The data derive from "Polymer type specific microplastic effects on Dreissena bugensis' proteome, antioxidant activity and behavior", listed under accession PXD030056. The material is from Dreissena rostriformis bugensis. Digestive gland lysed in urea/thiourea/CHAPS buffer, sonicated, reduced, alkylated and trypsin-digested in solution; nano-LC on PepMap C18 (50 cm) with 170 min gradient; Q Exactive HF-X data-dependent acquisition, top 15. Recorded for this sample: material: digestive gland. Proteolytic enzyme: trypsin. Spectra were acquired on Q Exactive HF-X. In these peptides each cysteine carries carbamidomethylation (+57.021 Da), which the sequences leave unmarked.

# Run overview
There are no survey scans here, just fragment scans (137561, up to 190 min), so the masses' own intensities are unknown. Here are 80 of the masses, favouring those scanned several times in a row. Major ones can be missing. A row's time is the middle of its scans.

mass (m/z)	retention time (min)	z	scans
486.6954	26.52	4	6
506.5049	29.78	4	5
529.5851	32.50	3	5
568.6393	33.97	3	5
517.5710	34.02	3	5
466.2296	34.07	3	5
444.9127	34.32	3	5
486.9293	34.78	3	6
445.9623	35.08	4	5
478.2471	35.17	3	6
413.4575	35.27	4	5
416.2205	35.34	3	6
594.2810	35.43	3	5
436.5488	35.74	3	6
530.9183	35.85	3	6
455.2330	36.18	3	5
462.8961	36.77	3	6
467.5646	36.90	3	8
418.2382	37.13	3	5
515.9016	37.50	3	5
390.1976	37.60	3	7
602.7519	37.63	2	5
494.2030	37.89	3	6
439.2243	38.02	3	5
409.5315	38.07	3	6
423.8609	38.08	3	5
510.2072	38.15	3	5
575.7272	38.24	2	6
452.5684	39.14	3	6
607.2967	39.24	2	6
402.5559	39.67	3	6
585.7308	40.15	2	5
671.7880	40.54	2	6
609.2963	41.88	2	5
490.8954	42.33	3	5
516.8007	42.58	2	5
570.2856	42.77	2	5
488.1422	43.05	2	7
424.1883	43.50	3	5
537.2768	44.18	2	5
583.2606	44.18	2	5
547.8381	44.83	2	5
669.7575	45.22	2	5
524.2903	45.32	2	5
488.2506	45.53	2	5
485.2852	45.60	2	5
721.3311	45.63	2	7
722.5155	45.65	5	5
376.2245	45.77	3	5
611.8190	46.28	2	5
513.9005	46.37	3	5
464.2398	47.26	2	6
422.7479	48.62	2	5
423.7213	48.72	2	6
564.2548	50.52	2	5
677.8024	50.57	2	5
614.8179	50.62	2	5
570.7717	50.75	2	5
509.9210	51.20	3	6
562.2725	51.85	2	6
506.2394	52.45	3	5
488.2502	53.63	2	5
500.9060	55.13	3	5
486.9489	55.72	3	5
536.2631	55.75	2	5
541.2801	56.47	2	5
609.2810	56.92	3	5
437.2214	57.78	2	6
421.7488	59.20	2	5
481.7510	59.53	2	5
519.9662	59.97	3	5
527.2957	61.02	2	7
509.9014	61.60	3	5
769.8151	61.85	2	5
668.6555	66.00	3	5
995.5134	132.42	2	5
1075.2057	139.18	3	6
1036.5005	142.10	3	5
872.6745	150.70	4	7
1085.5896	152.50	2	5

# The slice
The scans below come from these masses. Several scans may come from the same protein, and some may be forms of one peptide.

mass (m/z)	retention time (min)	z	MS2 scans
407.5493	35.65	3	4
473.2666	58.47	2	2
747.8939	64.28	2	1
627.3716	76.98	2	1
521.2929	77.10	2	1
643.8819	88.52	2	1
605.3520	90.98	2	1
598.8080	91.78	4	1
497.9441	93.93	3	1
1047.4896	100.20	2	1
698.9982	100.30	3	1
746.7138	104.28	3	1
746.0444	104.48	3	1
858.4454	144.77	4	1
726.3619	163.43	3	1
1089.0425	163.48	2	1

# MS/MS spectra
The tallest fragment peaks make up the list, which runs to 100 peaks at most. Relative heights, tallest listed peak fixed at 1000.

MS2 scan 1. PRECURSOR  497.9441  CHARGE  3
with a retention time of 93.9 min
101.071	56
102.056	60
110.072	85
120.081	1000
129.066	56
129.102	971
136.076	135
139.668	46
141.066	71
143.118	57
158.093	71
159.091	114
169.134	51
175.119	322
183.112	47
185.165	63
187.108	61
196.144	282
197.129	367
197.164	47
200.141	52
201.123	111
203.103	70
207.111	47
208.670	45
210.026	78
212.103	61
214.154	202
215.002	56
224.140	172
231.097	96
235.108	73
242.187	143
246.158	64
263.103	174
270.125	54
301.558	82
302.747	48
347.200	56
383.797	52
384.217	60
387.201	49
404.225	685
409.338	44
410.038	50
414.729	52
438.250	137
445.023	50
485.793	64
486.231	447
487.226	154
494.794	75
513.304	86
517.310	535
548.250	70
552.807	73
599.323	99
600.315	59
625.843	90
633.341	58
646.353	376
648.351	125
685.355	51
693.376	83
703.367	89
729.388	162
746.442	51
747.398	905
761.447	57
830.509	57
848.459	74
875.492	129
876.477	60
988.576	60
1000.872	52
Peptide: QLFDLKTELGTAR - 99%
Protein: Large ribosomal subunit protein uL29 (DPMN_111794, A0A9D4KEH4, Dreissena polymorpha)
Assignments: 101.071 -> a1, 102.056 -> imm E, 120.081 -> imm F, 158.093 -> y1-NH3, 175.119 -> y1, 203.103 -> internal TE-CO, 214.154 -> a2, 224.140 -> b2-H2O, 231.097 -> internal TE, 235.108 -> internal FD-CO, 242.187 -> internal LK, 246.158 -> y2, 263.103 -> internal FD, 347.200 -> y3, 387.201 -> y4-NH3, 404.225 -> y4, 414.729 -> b7-H2O 2+, 438.250 -> y8 2+, 485.793 -> y9-H2O 2+, 486.231 -> b4-H2O, 487.226 -> b4-NH3, 494.794 -> y9 2+, 517.310 -> y5, 599.323 -> b5-H2O, 625.843 -> y11 2+, 646.353 -> y6, 729.388 -> y7-H2O, 747.398 -> y7, 875.492 -> y8, 988.576 -> y9

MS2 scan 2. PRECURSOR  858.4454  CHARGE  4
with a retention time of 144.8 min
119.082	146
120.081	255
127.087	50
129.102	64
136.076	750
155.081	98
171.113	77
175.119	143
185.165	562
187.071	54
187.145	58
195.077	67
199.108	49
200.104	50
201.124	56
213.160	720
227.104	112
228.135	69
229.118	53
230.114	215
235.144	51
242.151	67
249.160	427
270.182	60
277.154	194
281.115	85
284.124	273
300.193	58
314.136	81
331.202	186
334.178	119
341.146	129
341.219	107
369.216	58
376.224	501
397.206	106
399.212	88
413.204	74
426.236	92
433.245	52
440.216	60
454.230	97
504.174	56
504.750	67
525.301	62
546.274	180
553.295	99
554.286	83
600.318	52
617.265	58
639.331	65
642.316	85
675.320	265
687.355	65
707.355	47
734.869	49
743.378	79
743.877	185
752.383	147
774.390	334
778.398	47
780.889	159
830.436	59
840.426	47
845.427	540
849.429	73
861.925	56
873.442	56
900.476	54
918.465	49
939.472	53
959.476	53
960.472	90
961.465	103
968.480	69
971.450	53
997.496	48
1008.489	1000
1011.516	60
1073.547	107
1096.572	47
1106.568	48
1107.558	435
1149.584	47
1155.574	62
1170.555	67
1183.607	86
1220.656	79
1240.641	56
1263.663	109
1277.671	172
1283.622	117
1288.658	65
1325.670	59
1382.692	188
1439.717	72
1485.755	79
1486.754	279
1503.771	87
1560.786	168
Peptide: VLYLGAASGTTVSHVSDIVGPEGLVYAVEFSHR - 99%
Protein: rRNA 2'-O-methyltransferase fibrillarin (DPMN_058230, A0A9D4HF98, Dreissena polymorpha)
Assignments: 120.081 -> imm F, 127.087 -> internal GP-CO, 136.076 -> imm Y, 155.081 -> internal GP, 171.113 -> internal LG, 175.119 -> y1, 185.165 -> a2, 187.071 -> internal EG, 199.108 -> internal PE-CO, 200.104 -> internal GAA, 201.124 -> internal TV, 213.160 -> b2, 227.104 -> internal PE, 229.118 -> internal DI, 230.114 -> internal AAS, 242.151 -> internal LGA, 249.160 -> internal LY-CO, 270.182 -> internal IVG, 277.154 -> internal LY, 284.124 -> internal GPE, 334.178 -> internal YLG, 341.146 -> internal GPEG, 376.224 -> b3, 397.206 -> internal PEGL, 399.212 -> y3, 433.245 -> internal GLVY, 504.750 -> y8 2+, 546.274 -> y4, 554.286 -> y9 2+, 639.331 -> y11 2+, 675.320 -> y5, 743.378 -> y13-H2O 2+, 743.877 -> y13-NH3 2+, 752.383 -> y13 2+, 774.390 -> y6, 780.889 -> y14 2+, 830.436 -> y15 2+, 845.427 -> y7, 1008.489 -> y8, 1073.547 -> y31 3+, 1107.558 -> y9, 1149.584 -> y21 2+, 1220.656 -> b13, 1240.641 -> y23-H2O 2+, 1277.671 -> y11, 1485.755 -> y13-H2O, 1486.754 -> y13-NH3, 1503.771 -> y13, 1560.786 -> y14

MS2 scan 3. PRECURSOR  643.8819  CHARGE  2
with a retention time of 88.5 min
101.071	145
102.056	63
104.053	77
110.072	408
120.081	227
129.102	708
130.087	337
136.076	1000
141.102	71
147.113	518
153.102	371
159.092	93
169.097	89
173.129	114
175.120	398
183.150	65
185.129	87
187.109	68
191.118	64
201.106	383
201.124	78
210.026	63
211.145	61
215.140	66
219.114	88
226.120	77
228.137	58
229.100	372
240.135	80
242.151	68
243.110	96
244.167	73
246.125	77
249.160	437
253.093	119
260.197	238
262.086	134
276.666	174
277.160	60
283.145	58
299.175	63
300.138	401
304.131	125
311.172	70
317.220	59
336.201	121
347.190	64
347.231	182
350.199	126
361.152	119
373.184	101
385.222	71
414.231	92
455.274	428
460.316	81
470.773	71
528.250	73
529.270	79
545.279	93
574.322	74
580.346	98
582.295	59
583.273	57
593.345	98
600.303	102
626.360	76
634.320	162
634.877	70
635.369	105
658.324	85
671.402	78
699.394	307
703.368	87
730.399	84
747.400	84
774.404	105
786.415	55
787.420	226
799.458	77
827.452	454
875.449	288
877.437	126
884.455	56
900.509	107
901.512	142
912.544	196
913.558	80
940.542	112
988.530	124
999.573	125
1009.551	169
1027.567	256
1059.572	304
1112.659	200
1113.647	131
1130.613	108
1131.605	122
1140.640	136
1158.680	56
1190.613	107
Peptide: RALNPFQLSLK - 99%
Protein: Large ribosomal subunit protein uL29 (DPMN_111794, A0A9D4KEH4, Dreissena polymorpha)
Assignments: 101.071 -> imm Q, 120.081 -> imm F, 129.102 -> y1-H2O, 130.087 -> y1-NH3, 147.113 -> y1, 260.197 -> y2, 276.666 -> b5 2+, 347.231 -> y3, 350.199 -> b6 2+, 373.184 -> internal PFQ, 414.231 -> b7 2+, 455.274 -> b4, 460.316 -> y4, 470.773 -> b8 2+, 634.877 -> p-H2O 2+, 635.369 -> p-NH3 2+, 671.402 -> a6, 699.394 -> b6, 799.458 -> a7, 827.452 -> b7, 912.544 -> a8, 940.542 -> b8, 999.573 -> a9, 1009.551 -> b9-H2O, 1027.567 -> b9, 1112.659 -> y10-H2O, 1140.640 -> b10
Likely also present: YIGTYAQTELGHGTFIR/3 at m/z 642.99, with 175.120 -> y1, 593.345 -> y5, 730.399 -> y6, 787.420 -> y7, 900.509 -> y8

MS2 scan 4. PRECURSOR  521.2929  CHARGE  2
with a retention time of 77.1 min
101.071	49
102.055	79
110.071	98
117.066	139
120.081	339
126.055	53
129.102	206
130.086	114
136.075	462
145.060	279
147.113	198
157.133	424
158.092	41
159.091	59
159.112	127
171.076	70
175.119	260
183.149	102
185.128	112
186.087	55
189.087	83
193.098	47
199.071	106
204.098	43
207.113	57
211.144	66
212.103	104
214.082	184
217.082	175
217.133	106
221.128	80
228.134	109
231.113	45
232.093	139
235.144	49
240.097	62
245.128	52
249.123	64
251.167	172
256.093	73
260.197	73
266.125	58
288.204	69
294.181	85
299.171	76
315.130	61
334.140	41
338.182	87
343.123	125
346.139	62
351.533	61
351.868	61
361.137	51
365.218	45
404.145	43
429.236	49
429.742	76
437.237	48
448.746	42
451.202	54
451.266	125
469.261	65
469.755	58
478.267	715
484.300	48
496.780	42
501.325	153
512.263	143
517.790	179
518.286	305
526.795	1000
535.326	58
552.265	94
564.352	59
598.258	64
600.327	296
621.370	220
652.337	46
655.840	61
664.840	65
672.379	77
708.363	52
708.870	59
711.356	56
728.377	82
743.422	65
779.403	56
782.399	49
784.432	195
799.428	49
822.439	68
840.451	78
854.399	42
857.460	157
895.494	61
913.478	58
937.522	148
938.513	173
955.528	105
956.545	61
Peptide: AINAHQFLK - 80%; or something unlisted - 20%
Protein: rRNA 2'-O-methyltransferase fibrillarin (DPMN_058230, A0A9D4HF98, Dreissena polymorpha), if the peptide is right
Assignments: 101.071 -> imm Q, 110.071 -> imm H, 120.081 -> imm F, 129.102 -> y1-H2O, 130.086 -> y1-NH3, 147.113 -> y1, 157.133 -> a2, 185.128 -> b2, 245.128 -> b5-H2O 2+, 260.197 -> y2, 299.171 -> b3, 429.236 -> y7 2+, 535.326 -> y4, 672.379 -> y5, 743.422 -> y6, 782.399 -> b7, 857.460 -> y7

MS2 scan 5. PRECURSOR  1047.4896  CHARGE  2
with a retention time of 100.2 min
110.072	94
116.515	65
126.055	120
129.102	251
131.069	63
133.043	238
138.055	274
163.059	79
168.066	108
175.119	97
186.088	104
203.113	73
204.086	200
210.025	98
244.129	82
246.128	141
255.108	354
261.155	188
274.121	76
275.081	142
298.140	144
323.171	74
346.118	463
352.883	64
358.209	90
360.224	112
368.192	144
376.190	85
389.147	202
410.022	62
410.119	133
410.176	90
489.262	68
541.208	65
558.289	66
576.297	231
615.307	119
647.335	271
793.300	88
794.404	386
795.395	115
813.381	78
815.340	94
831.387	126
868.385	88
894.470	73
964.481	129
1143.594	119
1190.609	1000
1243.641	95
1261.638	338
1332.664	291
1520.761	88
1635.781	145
Peptide: ANCIDSTAAPEAVFASEVNK - 99%
Protein: rRNA 2'-O-methyltransferase fibrillarin (DPMN_058230, A0A9D4HF98, Dreissena polymorpha)
Assignments: 129.102 -> y1-H2O, 133.043 -> imm C(cam), 186.088 -> b2, 244.129 -> y2-NH3, 246.128 -> internal CI-CO, 261.155 -> y2, 274.121 -> internal CI, 275.081 -> internal NC, 298.140 -> internal APE, 346.118 -> b3, 360.224 -> y3, 389.147 -> internal CID, 489.262 -> y4, 558.289 -> y5-H2O, 576.297 -> y5, 647.335 -> y6, 794.404 -> y7, 815.340 -> b8-H2O, 1190.609 -> y11, 1243.641 -> y12-H2O, 1261.638 -> y12, 1332.664 -> y13, 1520.761 -> y15, 1635.781 -> y16

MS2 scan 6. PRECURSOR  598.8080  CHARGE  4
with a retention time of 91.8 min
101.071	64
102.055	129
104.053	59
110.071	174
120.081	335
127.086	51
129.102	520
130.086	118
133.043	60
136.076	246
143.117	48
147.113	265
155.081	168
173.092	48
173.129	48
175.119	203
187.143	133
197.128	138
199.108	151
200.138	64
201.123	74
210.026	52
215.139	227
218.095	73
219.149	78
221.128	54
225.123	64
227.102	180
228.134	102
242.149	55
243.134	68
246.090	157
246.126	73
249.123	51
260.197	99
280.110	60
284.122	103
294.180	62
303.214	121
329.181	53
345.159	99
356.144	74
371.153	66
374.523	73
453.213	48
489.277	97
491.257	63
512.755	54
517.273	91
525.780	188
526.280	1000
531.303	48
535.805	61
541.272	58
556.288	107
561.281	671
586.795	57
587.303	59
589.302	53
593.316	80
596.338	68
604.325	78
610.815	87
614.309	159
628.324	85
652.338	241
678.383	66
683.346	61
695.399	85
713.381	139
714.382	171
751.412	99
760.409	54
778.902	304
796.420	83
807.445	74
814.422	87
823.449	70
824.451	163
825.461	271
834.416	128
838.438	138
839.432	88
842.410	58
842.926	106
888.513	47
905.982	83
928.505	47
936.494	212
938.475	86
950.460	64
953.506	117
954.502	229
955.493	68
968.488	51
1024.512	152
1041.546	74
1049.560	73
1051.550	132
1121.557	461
Peptide: GKEDALVTLNMVPGESVYGEKR - 99%
Protein: rRNA 2'-O-methyltransferase fibrillarin (DPMN_058230, A0A9D4HF98, Dreissena polymorpha)
Assignments: 102.055 -> imm E, 104.053 -> imm M, 136.076 -> imm Y, 175.119 -> y1, 284.122 -> internal PGE, 303.214 -> y2, 329.181 -> internal TLN, 345.159 -> internal NMV, 371.153 -> internal PGES, 374.523 -> y10 3+, 489.277 -> y4, 512.755 -> y9 2+, 561.281 -> y10 2+, 586.795 -> b11 2+, 610.815 -> y11 2+, 614.309 -> b6, 652.338 -> y5, 713.381 -> b7, 751.412 -> y6, 796.420 -> b8-H2O, 814.422 -> b8, 838.438 -> y7, 950.460 -> y8-NH3, 1024.512 -> y9, 1041.546 -> b10, 1121.557 -> y10

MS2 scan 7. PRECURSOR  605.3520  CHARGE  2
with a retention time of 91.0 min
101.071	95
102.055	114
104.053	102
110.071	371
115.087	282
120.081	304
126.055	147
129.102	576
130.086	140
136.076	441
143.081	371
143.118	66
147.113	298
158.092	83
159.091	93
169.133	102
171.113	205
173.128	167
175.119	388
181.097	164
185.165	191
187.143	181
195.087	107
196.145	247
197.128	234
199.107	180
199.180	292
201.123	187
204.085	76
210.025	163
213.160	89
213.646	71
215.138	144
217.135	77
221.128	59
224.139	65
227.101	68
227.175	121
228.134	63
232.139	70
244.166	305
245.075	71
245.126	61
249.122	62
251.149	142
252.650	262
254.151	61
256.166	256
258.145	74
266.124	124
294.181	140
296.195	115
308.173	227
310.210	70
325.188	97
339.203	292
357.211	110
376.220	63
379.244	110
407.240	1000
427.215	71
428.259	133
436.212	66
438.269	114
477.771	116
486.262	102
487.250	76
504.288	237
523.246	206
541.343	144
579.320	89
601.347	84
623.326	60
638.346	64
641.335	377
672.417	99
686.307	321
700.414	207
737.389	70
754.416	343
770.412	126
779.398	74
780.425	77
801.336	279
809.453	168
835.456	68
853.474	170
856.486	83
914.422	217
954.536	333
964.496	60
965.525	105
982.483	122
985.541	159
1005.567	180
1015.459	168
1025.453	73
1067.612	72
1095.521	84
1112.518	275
Peptide: [+43.0058]-VLTVIHQTQK - 90%
Protein: Large ribosomal subunit protein uL29 (DPMN_111794, A0A9D4KEH4, Dreissena polymorpha)
Assignments: 101.071 -> imm Q, 110.071 -> imm H, 115.087 -> a1, 129.102 -> y1-H2O, 130.086 -> y1-NH3, 143.081 -> b1, 147.113 -> y1, 256.166 -> b2, 258.145 -> y2-NH3, 339.203 -> b3-H2O, 357.211 -> b3, 376.220 -> y3, 438.269 -> b4-H2O, 477.771 -> y8 2+, 486.262 -> y4-H2O, 487.250 -> y4-NH3, 623.326 -> y5-H2O, 641.335 -> y5, 737.389 -> y6-NH3, 754.416 -> y6, 853.474 -> y7, 954.536 -> y8, 1067.612 -> y9

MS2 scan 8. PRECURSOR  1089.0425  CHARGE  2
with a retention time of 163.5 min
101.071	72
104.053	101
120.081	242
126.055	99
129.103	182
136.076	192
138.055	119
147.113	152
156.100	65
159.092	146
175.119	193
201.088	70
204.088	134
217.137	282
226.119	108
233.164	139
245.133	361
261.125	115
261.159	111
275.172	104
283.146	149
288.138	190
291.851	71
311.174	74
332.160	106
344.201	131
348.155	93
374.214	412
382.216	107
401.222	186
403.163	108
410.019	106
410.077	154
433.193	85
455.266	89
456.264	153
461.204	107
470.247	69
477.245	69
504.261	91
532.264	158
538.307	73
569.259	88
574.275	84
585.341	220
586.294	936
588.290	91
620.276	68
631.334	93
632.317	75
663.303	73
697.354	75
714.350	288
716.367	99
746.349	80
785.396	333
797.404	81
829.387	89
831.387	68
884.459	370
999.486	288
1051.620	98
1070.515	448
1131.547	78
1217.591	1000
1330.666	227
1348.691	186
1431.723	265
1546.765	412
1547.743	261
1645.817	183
Peptide: MLVGMVDTIFADVAQPDQAR - 99%
Protein: rRNA 2'-O-methyltransferase fibrillarin (DPMN_058230, A0A9D4HF98, Dreissena polymorpha)
Assignments: 101.071 -> imm Q, 104.053 -> imm M, 120.081 -> imm F, 175.119 -> y1, 217.137 -> a2, 226.119 -> internal QP, 233.164 -> internal IF-CO, 245.133 -> b2, 261.159 -> internal IF, 288.138 -> internal VGM, 344.201 -> b3, 374.214 -> y3, 401.222 -> b4, 403.163 -> internal GMVD, 532.264 -> b5, 569.259 -> y5-NH3, 586.294 -> y5, 631.334 -> b6, 714.350 -> y6, 716.367 -> y13 2+, 746.349 -> b7, 785.396 -> y7, 829.387 -> b8-H2O, 884.459 -> y8, 999.486 -> y9, 1070.515 -> y10, 1217.591 -> y11, 1330.666 -> y12, 1431.723 -> y13, 1546.765 -> y14, 1645.817 -> y15

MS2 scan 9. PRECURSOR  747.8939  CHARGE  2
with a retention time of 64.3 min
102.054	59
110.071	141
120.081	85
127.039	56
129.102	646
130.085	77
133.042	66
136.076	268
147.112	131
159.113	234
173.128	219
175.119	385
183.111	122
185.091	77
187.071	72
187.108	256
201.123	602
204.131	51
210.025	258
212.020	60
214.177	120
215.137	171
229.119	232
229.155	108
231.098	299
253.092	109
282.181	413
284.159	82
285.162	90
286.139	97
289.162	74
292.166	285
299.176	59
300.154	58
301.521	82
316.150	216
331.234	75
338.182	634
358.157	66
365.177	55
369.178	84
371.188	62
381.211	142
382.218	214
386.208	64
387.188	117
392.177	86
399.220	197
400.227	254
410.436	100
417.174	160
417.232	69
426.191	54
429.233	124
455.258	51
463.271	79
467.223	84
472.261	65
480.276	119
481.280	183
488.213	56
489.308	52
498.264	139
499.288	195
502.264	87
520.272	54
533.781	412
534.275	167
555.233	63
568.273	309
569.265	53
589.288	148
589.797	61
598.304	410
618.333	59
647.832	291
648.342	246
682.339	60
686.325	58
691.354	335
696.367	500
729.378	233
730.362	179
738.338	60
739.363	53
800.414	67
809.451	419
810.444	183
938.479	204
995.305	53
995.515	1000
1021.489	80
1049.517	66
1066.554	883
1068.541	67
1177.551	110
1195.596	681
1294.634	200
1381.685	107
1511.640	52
Peptide: ISVEAGEIKTEYR - 99%
Protein: rRNA 2'-O-methyltransferase fibrillarin (DPMN_058230, A0A9D4HF98, Dreissena polymorpha)
Assignments: 102.054 -> imm E, 136.076 -> imm Y, 159.113 -> internal SV-CO, 173.128 -> a2, 175.119 -> y1, 183.111 -> b2-H2O, 187.071 -> internal GE, 187.108 -> internal SV, 201.123 -> b2, 229.119 -> internal VE, 231.098 -> internal TE, 282.181 -> b3-H2O, 300.154 -> internal VEA, 316.150 -> internal SVE, 338.182 -> y2, 387.188 -> internal SVEA, 429.233 -> b4, 455.258 -> b9-H2O 2+, 467.223 -> y3, 498.264 -> y8 2+, 533.781 -> y9 2+, 568.273 -> y4, 589.288 -> y10-H2O 2+, 589.797 -> y10-NH3 2+, 598.304 -> y10 2+, 647.832 -> y11 2+, 682.339 -> y12-H2O 2+, 686.325 -> b7, 691.354 -> y12 2+, 696.367 -> y5, 809.451 -> y6, 938.479 -> y7, 995.515 -> y8, 1049.517 -> y9-NH3, 1066.554 -> y9, 1195.596 -> y10, 1381.685 -> y12

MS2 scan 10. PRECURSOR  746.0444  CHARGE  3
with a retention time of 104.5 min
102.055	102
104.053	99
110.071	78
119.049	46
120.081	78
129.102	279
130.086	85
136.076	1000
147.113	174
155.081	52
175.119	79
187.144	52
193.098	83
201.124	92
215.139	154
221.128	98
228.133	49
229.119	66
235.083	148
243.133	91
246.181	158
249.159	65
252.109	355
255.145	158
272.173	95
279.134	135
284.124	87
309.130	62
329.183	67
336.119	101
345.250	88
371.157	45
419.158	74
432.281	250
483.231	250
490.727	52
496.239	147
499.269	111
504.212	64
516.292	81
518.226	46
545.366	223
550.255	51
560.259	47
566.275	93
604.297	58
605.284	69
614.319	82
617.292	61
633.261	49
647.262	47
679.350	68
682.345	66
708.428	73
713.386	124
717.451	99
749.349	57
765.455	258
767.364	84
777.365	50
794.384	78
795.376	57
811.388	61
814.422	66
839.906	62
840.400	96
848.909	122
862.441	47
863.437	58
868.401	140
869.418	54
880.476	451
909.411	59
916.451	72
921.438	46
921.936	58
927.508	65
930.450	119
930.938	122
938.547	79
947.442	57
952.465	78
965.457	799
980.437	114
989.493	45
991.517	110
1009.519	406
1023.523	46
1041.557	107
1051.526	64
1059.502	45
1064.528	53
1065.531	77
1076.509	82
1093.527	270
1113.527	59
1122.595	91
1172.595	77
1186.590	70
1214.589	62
Compared with scan 6, the neutral mass is about 156.09 Da lighter. The peaks in common include that scan's b6, b7, b8 and b10. Moved by the same mass, divided by the ion's charge: that scan's y5 to 496.239 (y4 here), y7 to 682.345 (y6 here), y9 to 868.401 (y8 here), y10 to 965.457 (y9 here), y10 2+ to 483.231 (y9 2+ here).
Peptide: GKEDALVTLNMVPGESVYGEK - 99%
Protein: rRNA 2'-O-methyltransferase fibrillarin (DPMN_058230, A0A9D4HF98, Dreissena polymorpha)
Assignments: 102.055 -> imm E, 104.053 -> imm M, 129.102 -> y1-H2O, 130.086 -> y1-NH3, 136.076 -> imm Y, 147.113 -> y1, 284.124 -> internal PGE, 329.183 -> internal TLN, 371.157 -> internal PGES, 483.231 -> y9 2+, 496.239 -> y4, 614.319 -> b6, 682.345 -> y6, 713.386 -> b7, 811.388 -> y7, 814.422 -> b8, 862.441 -> b17-NH3 2+, 868.401 -> y8, 927.508 -> b9, 947.442 -> y9-H2O, 952.465 -> b18 2+, 965.457 -> y9, 1041.557 -> b10, 1064.528 -> y10, 1172.595 -> b11

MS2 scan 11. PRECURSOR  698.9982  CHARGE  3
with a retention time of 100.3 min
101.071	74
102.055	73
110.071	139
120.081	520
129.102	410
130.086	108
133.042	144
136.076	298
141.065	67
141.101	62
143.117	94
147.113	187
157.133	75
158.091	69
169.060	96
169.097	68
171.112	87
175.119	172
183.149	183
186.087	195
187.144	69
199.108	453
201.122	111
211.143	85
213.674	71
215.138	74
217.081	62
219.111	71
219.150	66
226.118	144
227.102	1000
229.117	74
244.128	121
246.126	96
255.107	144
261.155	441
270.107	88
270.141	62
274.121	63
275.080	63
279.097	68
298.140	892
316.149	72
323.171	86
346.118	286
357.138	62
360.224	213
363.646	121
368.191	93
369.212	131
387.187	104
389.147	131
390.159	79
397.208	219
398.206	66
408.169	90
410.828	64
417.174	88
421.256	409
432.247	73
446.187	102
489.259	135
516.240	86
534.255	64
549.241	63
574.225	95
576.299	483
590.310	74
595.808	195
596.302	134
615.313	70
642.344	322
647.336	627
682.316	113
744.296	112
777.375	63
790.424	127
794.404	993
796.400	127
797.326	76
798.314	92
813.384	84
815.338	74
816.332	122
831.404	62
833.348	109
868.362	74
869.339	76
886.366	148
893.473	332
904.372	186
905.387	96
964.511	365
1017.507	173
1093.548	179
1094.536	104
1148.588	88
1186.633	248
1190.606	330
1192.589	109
Peptide: ANCIDSTAAPEAVFASEVNK picked at isotope +1 - 99%
Protein: rRNA 2'-O-methyltransferase fibrillarin (DPMN_058230, A0A9D4HF98, Dreissena polymorpha)
Assignments: 102.055 -> imm E, 120.081 -> imm F, 129.102 -> y1-H2O, 130.086 -> y1-NH3, 133.042 -> imm C(cam), 141.101 -> internal AP-CO, 143.117 -> internal AV-CO, 147.113 -> y1, 158.091 -> a2, 169.060 -> b2-NH3, 169.097 -> internal AP, 171.112 -> internal AV, 186.087 -> b2, 199.108 -> internal PE-CO, 201.122 -> internal ID-CO, 217.081 -> internal SE, 219.111 -> internal FA, 227.102 -> internal PE, 229.117 -> internal ID, 244.128 -> y2-NH3, 246.126 -> internal CI-CO, 261.155 -> y2, 274.121 -> internal CI, 275.080 -> internal NC, 298.140 -> internal APE, 316.149 -> internal IDS, 346.118 -> b3, 360.224 -> y3, 387.187 -> internal ASEV, 389.147 -> internal CID, 397.208 -> internal PEAV, 574.225 -> b5, 576.299 -> y5, 595.808 -> y11 2+, 615.313 -> internal PEAVFA, 647.336 -> y6, 744.296 -> b7-H2O, 777.375 -> y7-NH3, 794.404 -> y7, 815.338 -> b8-H2O, 833.348 -> b8, 886.366 -> b9-H2O, 893.473 -> y8, 964.511 -> y9, 1093.548 -> y10, 1190.606 -> y11

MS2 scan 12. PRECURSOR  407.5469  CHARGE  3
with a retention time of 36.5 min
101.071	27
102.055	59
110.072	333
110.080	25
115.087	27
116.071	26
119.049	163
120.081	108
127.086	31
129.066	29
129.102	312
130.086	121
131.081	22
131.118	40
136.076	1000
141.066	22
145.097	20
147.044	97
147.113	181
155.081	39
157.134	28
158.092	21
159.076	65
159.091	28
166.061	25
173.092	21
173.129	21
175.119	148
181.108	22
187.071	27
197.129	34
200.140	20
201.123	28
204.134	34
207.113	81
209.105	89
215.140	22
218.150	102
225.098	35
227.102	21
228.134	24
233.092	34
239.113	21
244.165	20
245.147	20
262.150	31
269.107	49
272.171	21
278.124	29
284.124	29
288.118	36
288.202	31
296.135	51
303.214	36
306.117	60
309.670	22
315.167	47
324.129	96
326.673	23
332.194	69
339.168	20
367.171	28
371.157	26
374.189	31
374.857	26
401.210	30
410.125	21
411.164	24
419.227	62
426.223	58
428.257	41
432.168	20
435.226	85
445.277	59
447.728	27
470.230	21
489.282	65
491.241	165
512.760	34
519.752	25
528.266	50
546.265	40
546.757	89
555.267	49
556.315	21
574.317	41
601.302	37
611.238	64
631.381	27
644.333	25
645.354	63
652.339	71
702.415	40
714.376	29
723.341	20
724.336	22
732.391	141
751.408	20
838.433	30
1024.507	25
Relative to scan 6, the neutral mass is about 1171.58 Da lighter. Recurring here: that scan's y1, y2, y4, y5, y6, y7, y9 and y9 2+.
Peptide: VPGESVYGEKR - 85%; or something unlisted - 15%
Protein: rRNA 2'-O-methyltransferase fibrillarin (DPMN_058230, A0A9D4HF98, Dreissena polymorpha)
Assignments: 102.055 -> imm E, 136.076 -> imm Y, 158.092 -> y1-NH3, 175.119 -> y1, 197.129 -> b2, 245.147 -> y4 2+, 284.124 -> internal PGE, 303.214 -> y2, 315.167 -> internal GEK, 326.673 -> y5 2+, 371.157 -> internal PGES, 470.230 -> b5, 489.282 -> y4, 512.760 -> y9 2+, 652.339 -> y5, 751.408 -> y6, 838.433 -> y7, 1024.507 -> y9

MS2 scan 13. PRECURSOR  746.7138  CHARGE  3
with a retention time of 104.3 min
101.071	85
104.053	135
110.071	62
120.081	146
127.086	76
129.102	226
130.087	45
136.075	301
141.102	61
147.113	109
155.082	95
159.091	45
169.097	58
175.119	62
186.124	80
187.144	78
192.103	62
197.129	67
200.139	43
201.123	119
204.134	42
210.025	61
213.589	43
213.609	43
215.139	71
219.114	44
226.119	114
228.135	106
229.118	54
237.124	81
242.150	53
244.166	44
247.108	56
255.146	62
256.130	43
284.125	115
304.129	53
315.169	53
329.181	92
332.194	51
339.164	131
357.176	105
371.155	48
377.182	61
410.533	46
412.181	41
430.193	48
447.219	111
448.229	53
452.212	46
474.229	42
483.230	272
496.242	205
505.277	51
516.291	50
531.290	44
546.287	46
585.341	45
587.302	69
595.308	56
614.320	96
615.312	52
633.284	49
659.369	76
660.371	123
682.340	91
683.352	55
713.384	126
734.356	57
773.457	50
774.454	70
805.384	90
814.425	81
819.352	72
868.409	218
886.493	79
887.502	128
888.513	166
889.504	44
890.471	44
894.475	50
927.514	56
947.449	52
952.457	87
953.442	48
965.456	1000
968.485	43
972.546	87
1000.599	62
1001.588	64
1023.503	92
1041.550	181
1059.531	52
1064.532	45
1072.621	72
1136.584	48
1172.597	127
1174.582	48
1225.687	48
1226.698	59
Peptide: GKEDALVTLNMVPGESVYGEK picked at isotope +2 - 99%
Protein: rRNA 2'-O-methyltransferase fibrillarin (DPMN_058230, A0A9D4HF98, Dreissena polymorpha)
Assignments: 104.053 -> imm M, 129.102 -> y1-H2O, 130.087 -> y1-NH3, 136.075 -> imm Y, 147.113 -> y1, 169.097 -> b2-NH3, 186.124 -> b2, 284.125 -> internal PGE, 315.169 -> b3, 329.181 -> internal TLN, 371.155 -> internal PGES, 412.181 -> b4-H2O, 430.193 -> b4, 474.229 -> y9-H2O 2+, 483.230 -> y9 2+, 496.242 -> y4, 595.308 -> y5, 614.320 -> b6, 633.284 -> internal PGESVY, 682.340 -> y6, 713.384 -> b7, 814.425 -> b8, 868.409 -> y8, 927.514 -> b9, 947.449 -> y9-H2O, 965.456 -> y9, 1041.550 -> b10, 1064.532 -> y10, 1172.597 -> b11

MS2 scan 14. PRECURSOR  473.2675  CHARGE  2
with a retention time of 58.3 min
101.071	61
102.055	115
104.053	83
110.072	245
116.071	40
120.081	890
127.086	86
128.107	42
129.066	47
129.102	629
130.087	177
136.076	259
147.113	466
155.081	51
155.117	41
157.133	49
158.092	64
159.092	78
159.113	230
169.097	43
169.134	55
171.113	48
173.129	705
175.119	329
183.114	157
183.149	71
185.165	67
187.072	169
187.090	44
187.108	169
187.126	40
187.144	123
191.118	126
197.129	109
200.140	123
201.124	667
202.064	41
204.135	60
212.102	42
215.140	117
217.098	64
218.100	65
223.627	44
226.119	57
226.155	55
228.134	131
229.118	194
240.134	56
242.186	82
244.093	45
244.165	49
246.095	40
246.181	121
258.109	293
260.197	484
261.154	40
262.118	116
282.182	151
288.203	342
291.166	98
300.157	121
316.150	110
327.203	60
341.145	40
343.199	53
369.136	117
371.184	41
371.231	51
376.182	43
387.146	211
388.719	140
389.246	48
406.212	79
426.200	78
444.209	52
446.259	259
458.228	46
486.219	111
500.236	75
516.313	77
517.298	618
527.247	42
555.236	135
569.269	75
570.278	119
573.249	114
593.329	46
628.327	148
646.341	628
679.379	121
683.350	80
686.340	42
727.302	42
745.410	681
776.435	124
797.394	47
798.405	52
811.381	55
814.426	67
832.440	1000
Relative to scan 9, this peptide measures about 549.25 Da lighter. The peaks in common include that scan's b2 and b7. Shifted by that mass: that scan's y5 to 147.113 (y1 here), y6 to 260.197 (y2 here), y8 to 446.259 (y4 here), y9 to 517.298 (y5 here), y10 to 646.341 (y6 here).
Peptide: ISVEAGEIK - 99%
Protein: rRNA 2'-O-methyltransferase fibrillarin (DPMN_058230, A0A9D4HF98, Dreissena polymorpha)
Assignments: 101.071 -> internal AG-CO, 102.055 -> imm E, 129.066 -> internal AG, 129.102 -> y1-H2O, 130.087 -> y1-NH3, 147.113 -> y1, 159.113 -> internal SV-CO, 169.097 -> internal SV-H2O, 173.129 -> a2, 183.114 -> b2-H2O, 187.072 -> internal GE, 187.108 -> internal SV, 201.124 -> b2, 229.118 -> internal VE, 242.186 -> y2-H2O, 258.109 -> internal EAG, 260.197 -> y2, 282.182 -> b3-H2O, 300.157 -> internal VEA, 316.150 -> internal SVE, 371.231 -> y3-H2O, 446.259 -> y4, 517.298 -> y5, 628.327 -> y6-H2O, 646.341 -> y6, 686.340 -> b7, 745.410 -> y7, 814.426 -> y8-H2O, 832.440 -> y8

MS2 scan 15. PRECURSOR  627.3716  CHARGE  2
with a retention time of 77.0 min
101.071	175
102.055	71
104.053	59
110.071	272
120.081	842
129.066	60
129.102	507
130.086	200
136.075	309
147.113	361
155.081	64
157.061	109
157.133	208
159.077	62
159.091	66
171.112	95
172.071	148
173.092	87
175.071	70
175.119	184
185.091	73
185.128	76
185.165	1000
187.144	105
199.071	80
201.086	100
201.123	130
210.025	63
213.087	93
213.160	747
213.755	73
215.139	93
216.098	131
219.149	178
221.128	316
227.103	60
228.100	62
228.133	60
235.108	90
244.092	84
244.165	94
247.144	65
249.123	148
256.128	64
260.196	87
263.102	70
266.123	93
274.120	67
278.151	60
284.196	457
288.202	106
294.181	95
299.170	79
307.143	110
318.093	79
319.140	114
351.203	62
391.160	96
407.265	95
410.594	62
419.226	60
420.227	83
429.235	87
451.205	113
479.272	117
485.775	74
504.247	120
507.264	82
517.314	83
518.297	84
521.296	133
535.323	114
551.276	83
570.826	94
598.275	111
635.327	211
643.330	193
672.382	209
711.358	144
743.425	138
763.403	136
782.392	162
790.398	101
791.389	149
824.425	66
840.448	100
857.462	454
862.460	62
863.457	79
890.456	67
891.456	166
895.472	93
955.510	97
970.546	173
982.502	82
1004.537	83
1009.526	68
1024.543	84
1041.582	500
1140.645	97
Peptide: IVAINAHQFLK - 99%
Protein: rRNA 2'-O-methyltransferase fibrillarin (DPMN_058230, A0A9D4HF98, Dreissena polymorpha)
Assignments: 101.071 -> imm Q, 110.071 -> imm H, 120.081 -> imm F, 129.102 -> y1-H2O, 130.086 -> y1-NH3, 147.113 -> y1, 157.133 -> internal AI-CO, 171.112 -> internal VA, 185.128 -> internal AI, 185.165 -> a2, 213.160 -> b2, 228.133 -> internal IN, 260.196 -> y2, 266.123 -> internal HQ, 284.196 -> b3, 299.170 -> internal AIN, 407.265 -> y3, 429.235 -> y7 2+, 451.205 -> internal NAHQ, 485.775 -> y8 2+, 517.314 -> y4-H2O, 518.297 -> y4-NH3, 521.296 -> y9 2+, 535.323 -> y4, 570.826 -> y10 2+, 672.382 -> y5, 743.425 -> y6, 857.462 -> y7, 970.546 -> y8, 1041.582 -> y9, 1140.645 -> y10

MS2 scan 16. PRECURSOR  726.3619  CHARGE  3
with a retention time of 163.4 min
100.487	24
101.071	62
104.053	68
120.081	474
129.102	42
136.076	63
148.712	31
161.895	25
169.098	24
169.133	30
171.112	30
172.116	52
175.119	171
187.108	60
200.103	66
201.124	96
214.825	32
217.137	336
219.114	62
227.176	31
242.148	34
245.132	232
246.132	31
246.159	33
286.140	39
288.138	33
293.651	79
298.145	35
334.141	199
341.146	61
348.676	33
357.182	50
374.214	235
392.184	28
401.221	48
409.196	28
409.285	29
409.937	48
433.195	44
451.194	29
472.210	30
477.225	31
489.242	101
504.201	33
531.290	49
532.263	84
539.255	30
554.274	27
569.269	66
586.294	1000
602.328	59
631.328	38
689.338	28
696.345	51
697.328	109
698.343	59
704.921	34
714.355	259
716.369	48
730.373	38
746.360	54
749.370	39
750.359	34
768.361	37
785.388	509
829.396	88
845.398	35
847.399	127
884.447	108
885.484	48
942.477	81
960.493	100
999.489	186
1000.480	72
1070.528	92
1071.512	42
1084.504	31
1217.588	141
The same neutral mass as scan 8, in a different charge state and at about the same time. The peaks in common include that scan's y5, y6, y7, y8, y9, y10, y11 and y13 2+.
Peptide: MLVGMVDTIFADVAQPDQAR - 99%
Protein: rRNA 2'-O-methyltransferase fibrillarin (DPMN_058230, A0A9D4HF98, Dreissena polymorpha)
Assignments: 101.071 -> imm Q, 104.053 -> imm M, 120.081 -> imm F, 171.112 -> internal VA, 175.119 -> y1, 200.103 -> internal AQ, 217.137 -> a2, 219.114 -> internal FA, 245.132 -> b2, 246.159 -> y2, 286.140 -> internal ADV, 288.138 -> internal VGM, 293.651 -> y5 2+, 334.141 -> internal FAD, 341.146 -> internal QPD, 348.676 -> y6-H2O 2+, 357.182 -> y3-NH3, 374.214 -> y3, 401.221 -> b4, 472.210 -> y4-NH3, 489.242 -> y4, 532.263 -> b5, 569.269 -> y5-NH3, 586.294 -> y5, 631.328 -> b6, 696.345 -> y6-H2O, 697.328 -> y6-NH3, 714.355 -> y6, 716.369 -> y13 2+, 746.360 -> b7, 768.361 -> y7-NH3, 785.388 -> y7, 829.396 -> b8-H2O, 847.399 -> b8, 884.447 -> y8, 942.477 -> b9-H2O, 960.493 -> b9, 999.489 -> y9, 1070.528 -> y10, 1217.588 -> y11

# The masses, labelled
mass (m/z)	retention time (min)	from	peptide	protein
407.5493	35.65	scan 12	VPGESVYGEKR	rRNA 2'-O-methyltransferase fibrillarin (A0A9D4HF98)
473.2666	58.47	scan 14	ISVEAGEIK	rRNA 2'-O-methyltransferase fibrillarin (A0A9D4HF98)
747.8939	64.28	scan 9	ISVEAGEIKTEYR	rRNA 2'-O-methyltransferase fibrillarin (A0A9D4HF98)
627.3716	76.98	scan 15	IVAINAHQFLK	rRNA 2'-O-methyltransferase fibrillarin (A0A9D4HF98)
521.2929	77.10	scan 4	AINAHQFLK (uncertain)	rRNA 2'-O-methyltransferase fibrillarin (A0A9D4HF98), if the peptide is right
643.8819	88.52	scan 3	RALNPFQLSLK	Large ribosomal subunit protein uL29 (A0A9D4KEH4)
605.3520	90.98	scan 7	[+43.0058]-VLTVIHQTQK	Large ribosomal subunit protein uL29 (A0A9D4KEH4)
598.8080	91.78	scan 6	GKEDALVTLNMVPGESVYGEKR	rRNA 2'-O-methyltransferase fibrillarin (A0A9D4HF98)
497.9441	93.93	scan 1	QLFDLKTELGTAR	Large ribosomal subunit protein uL29 (A0A9D4KEH4)
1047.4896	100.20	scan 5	ANCIDSTAAPEAVFASEVNK	rRNA 2'-O-methyltransferase fibrillarin (A0A9D4HF98)
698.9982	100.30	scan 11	ANCIDSTAAPEAVFASEVNK picked at isotope +1	rRNA 2'-O-methyltransferase fibrillarin (A0A9D4HF98)
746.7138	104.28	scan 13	GKEDALVTLNMVPGESVYGEK picked at isotope +2	rRNA 2'-O-methyltransferase fibrillarin (A0A9D4HF98)
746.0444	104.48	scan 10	GKEDALVTLNMVPGESVYGEK	rRNA 2'-O-methyltransferase fibrillarin (A0A9D4HF98)
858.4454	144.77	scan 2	VLYLGAASGTTVSHVSDIVGPEGLVYAVEFSHR	rRNA 2'-O-methyltransferase fibrillarin (A0A9D4HF98)
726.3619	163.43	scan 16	MLVGMVDTIFADVAQPDQAR	rRNA 2'-O-methyltransferase fibrillarin (A0A9D4HF98)
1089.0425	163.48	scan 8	MLVGMVDTIFADVAQPDQAR	rRNA 2'-O-methyltransferase fibrillarin (A0A9D4HF98)

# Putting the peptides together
- Scans 1, 3 and 7: 3 peptides of Large ribosomal subunit protein uL29 (DPMN_111794, A0A9D4KEH4, Dreissena polymorpha). These scans cover residues 22-34, 59-68 and 95-105 of its 125 residues.
- Scans 2, 5, 6, 8, 9, 10, 11, 12, 13, 14, 15 and 16: 9 peptides of rRNA 2'-O-methyltransferase fibrillarin (DPMN_058230, A0A9D4HF98, Dreissena polymorpha). These scans cover residues 128-162, 190-222, 252-282 and 293-312 of its 346 residues. Scan 4 may belong here too.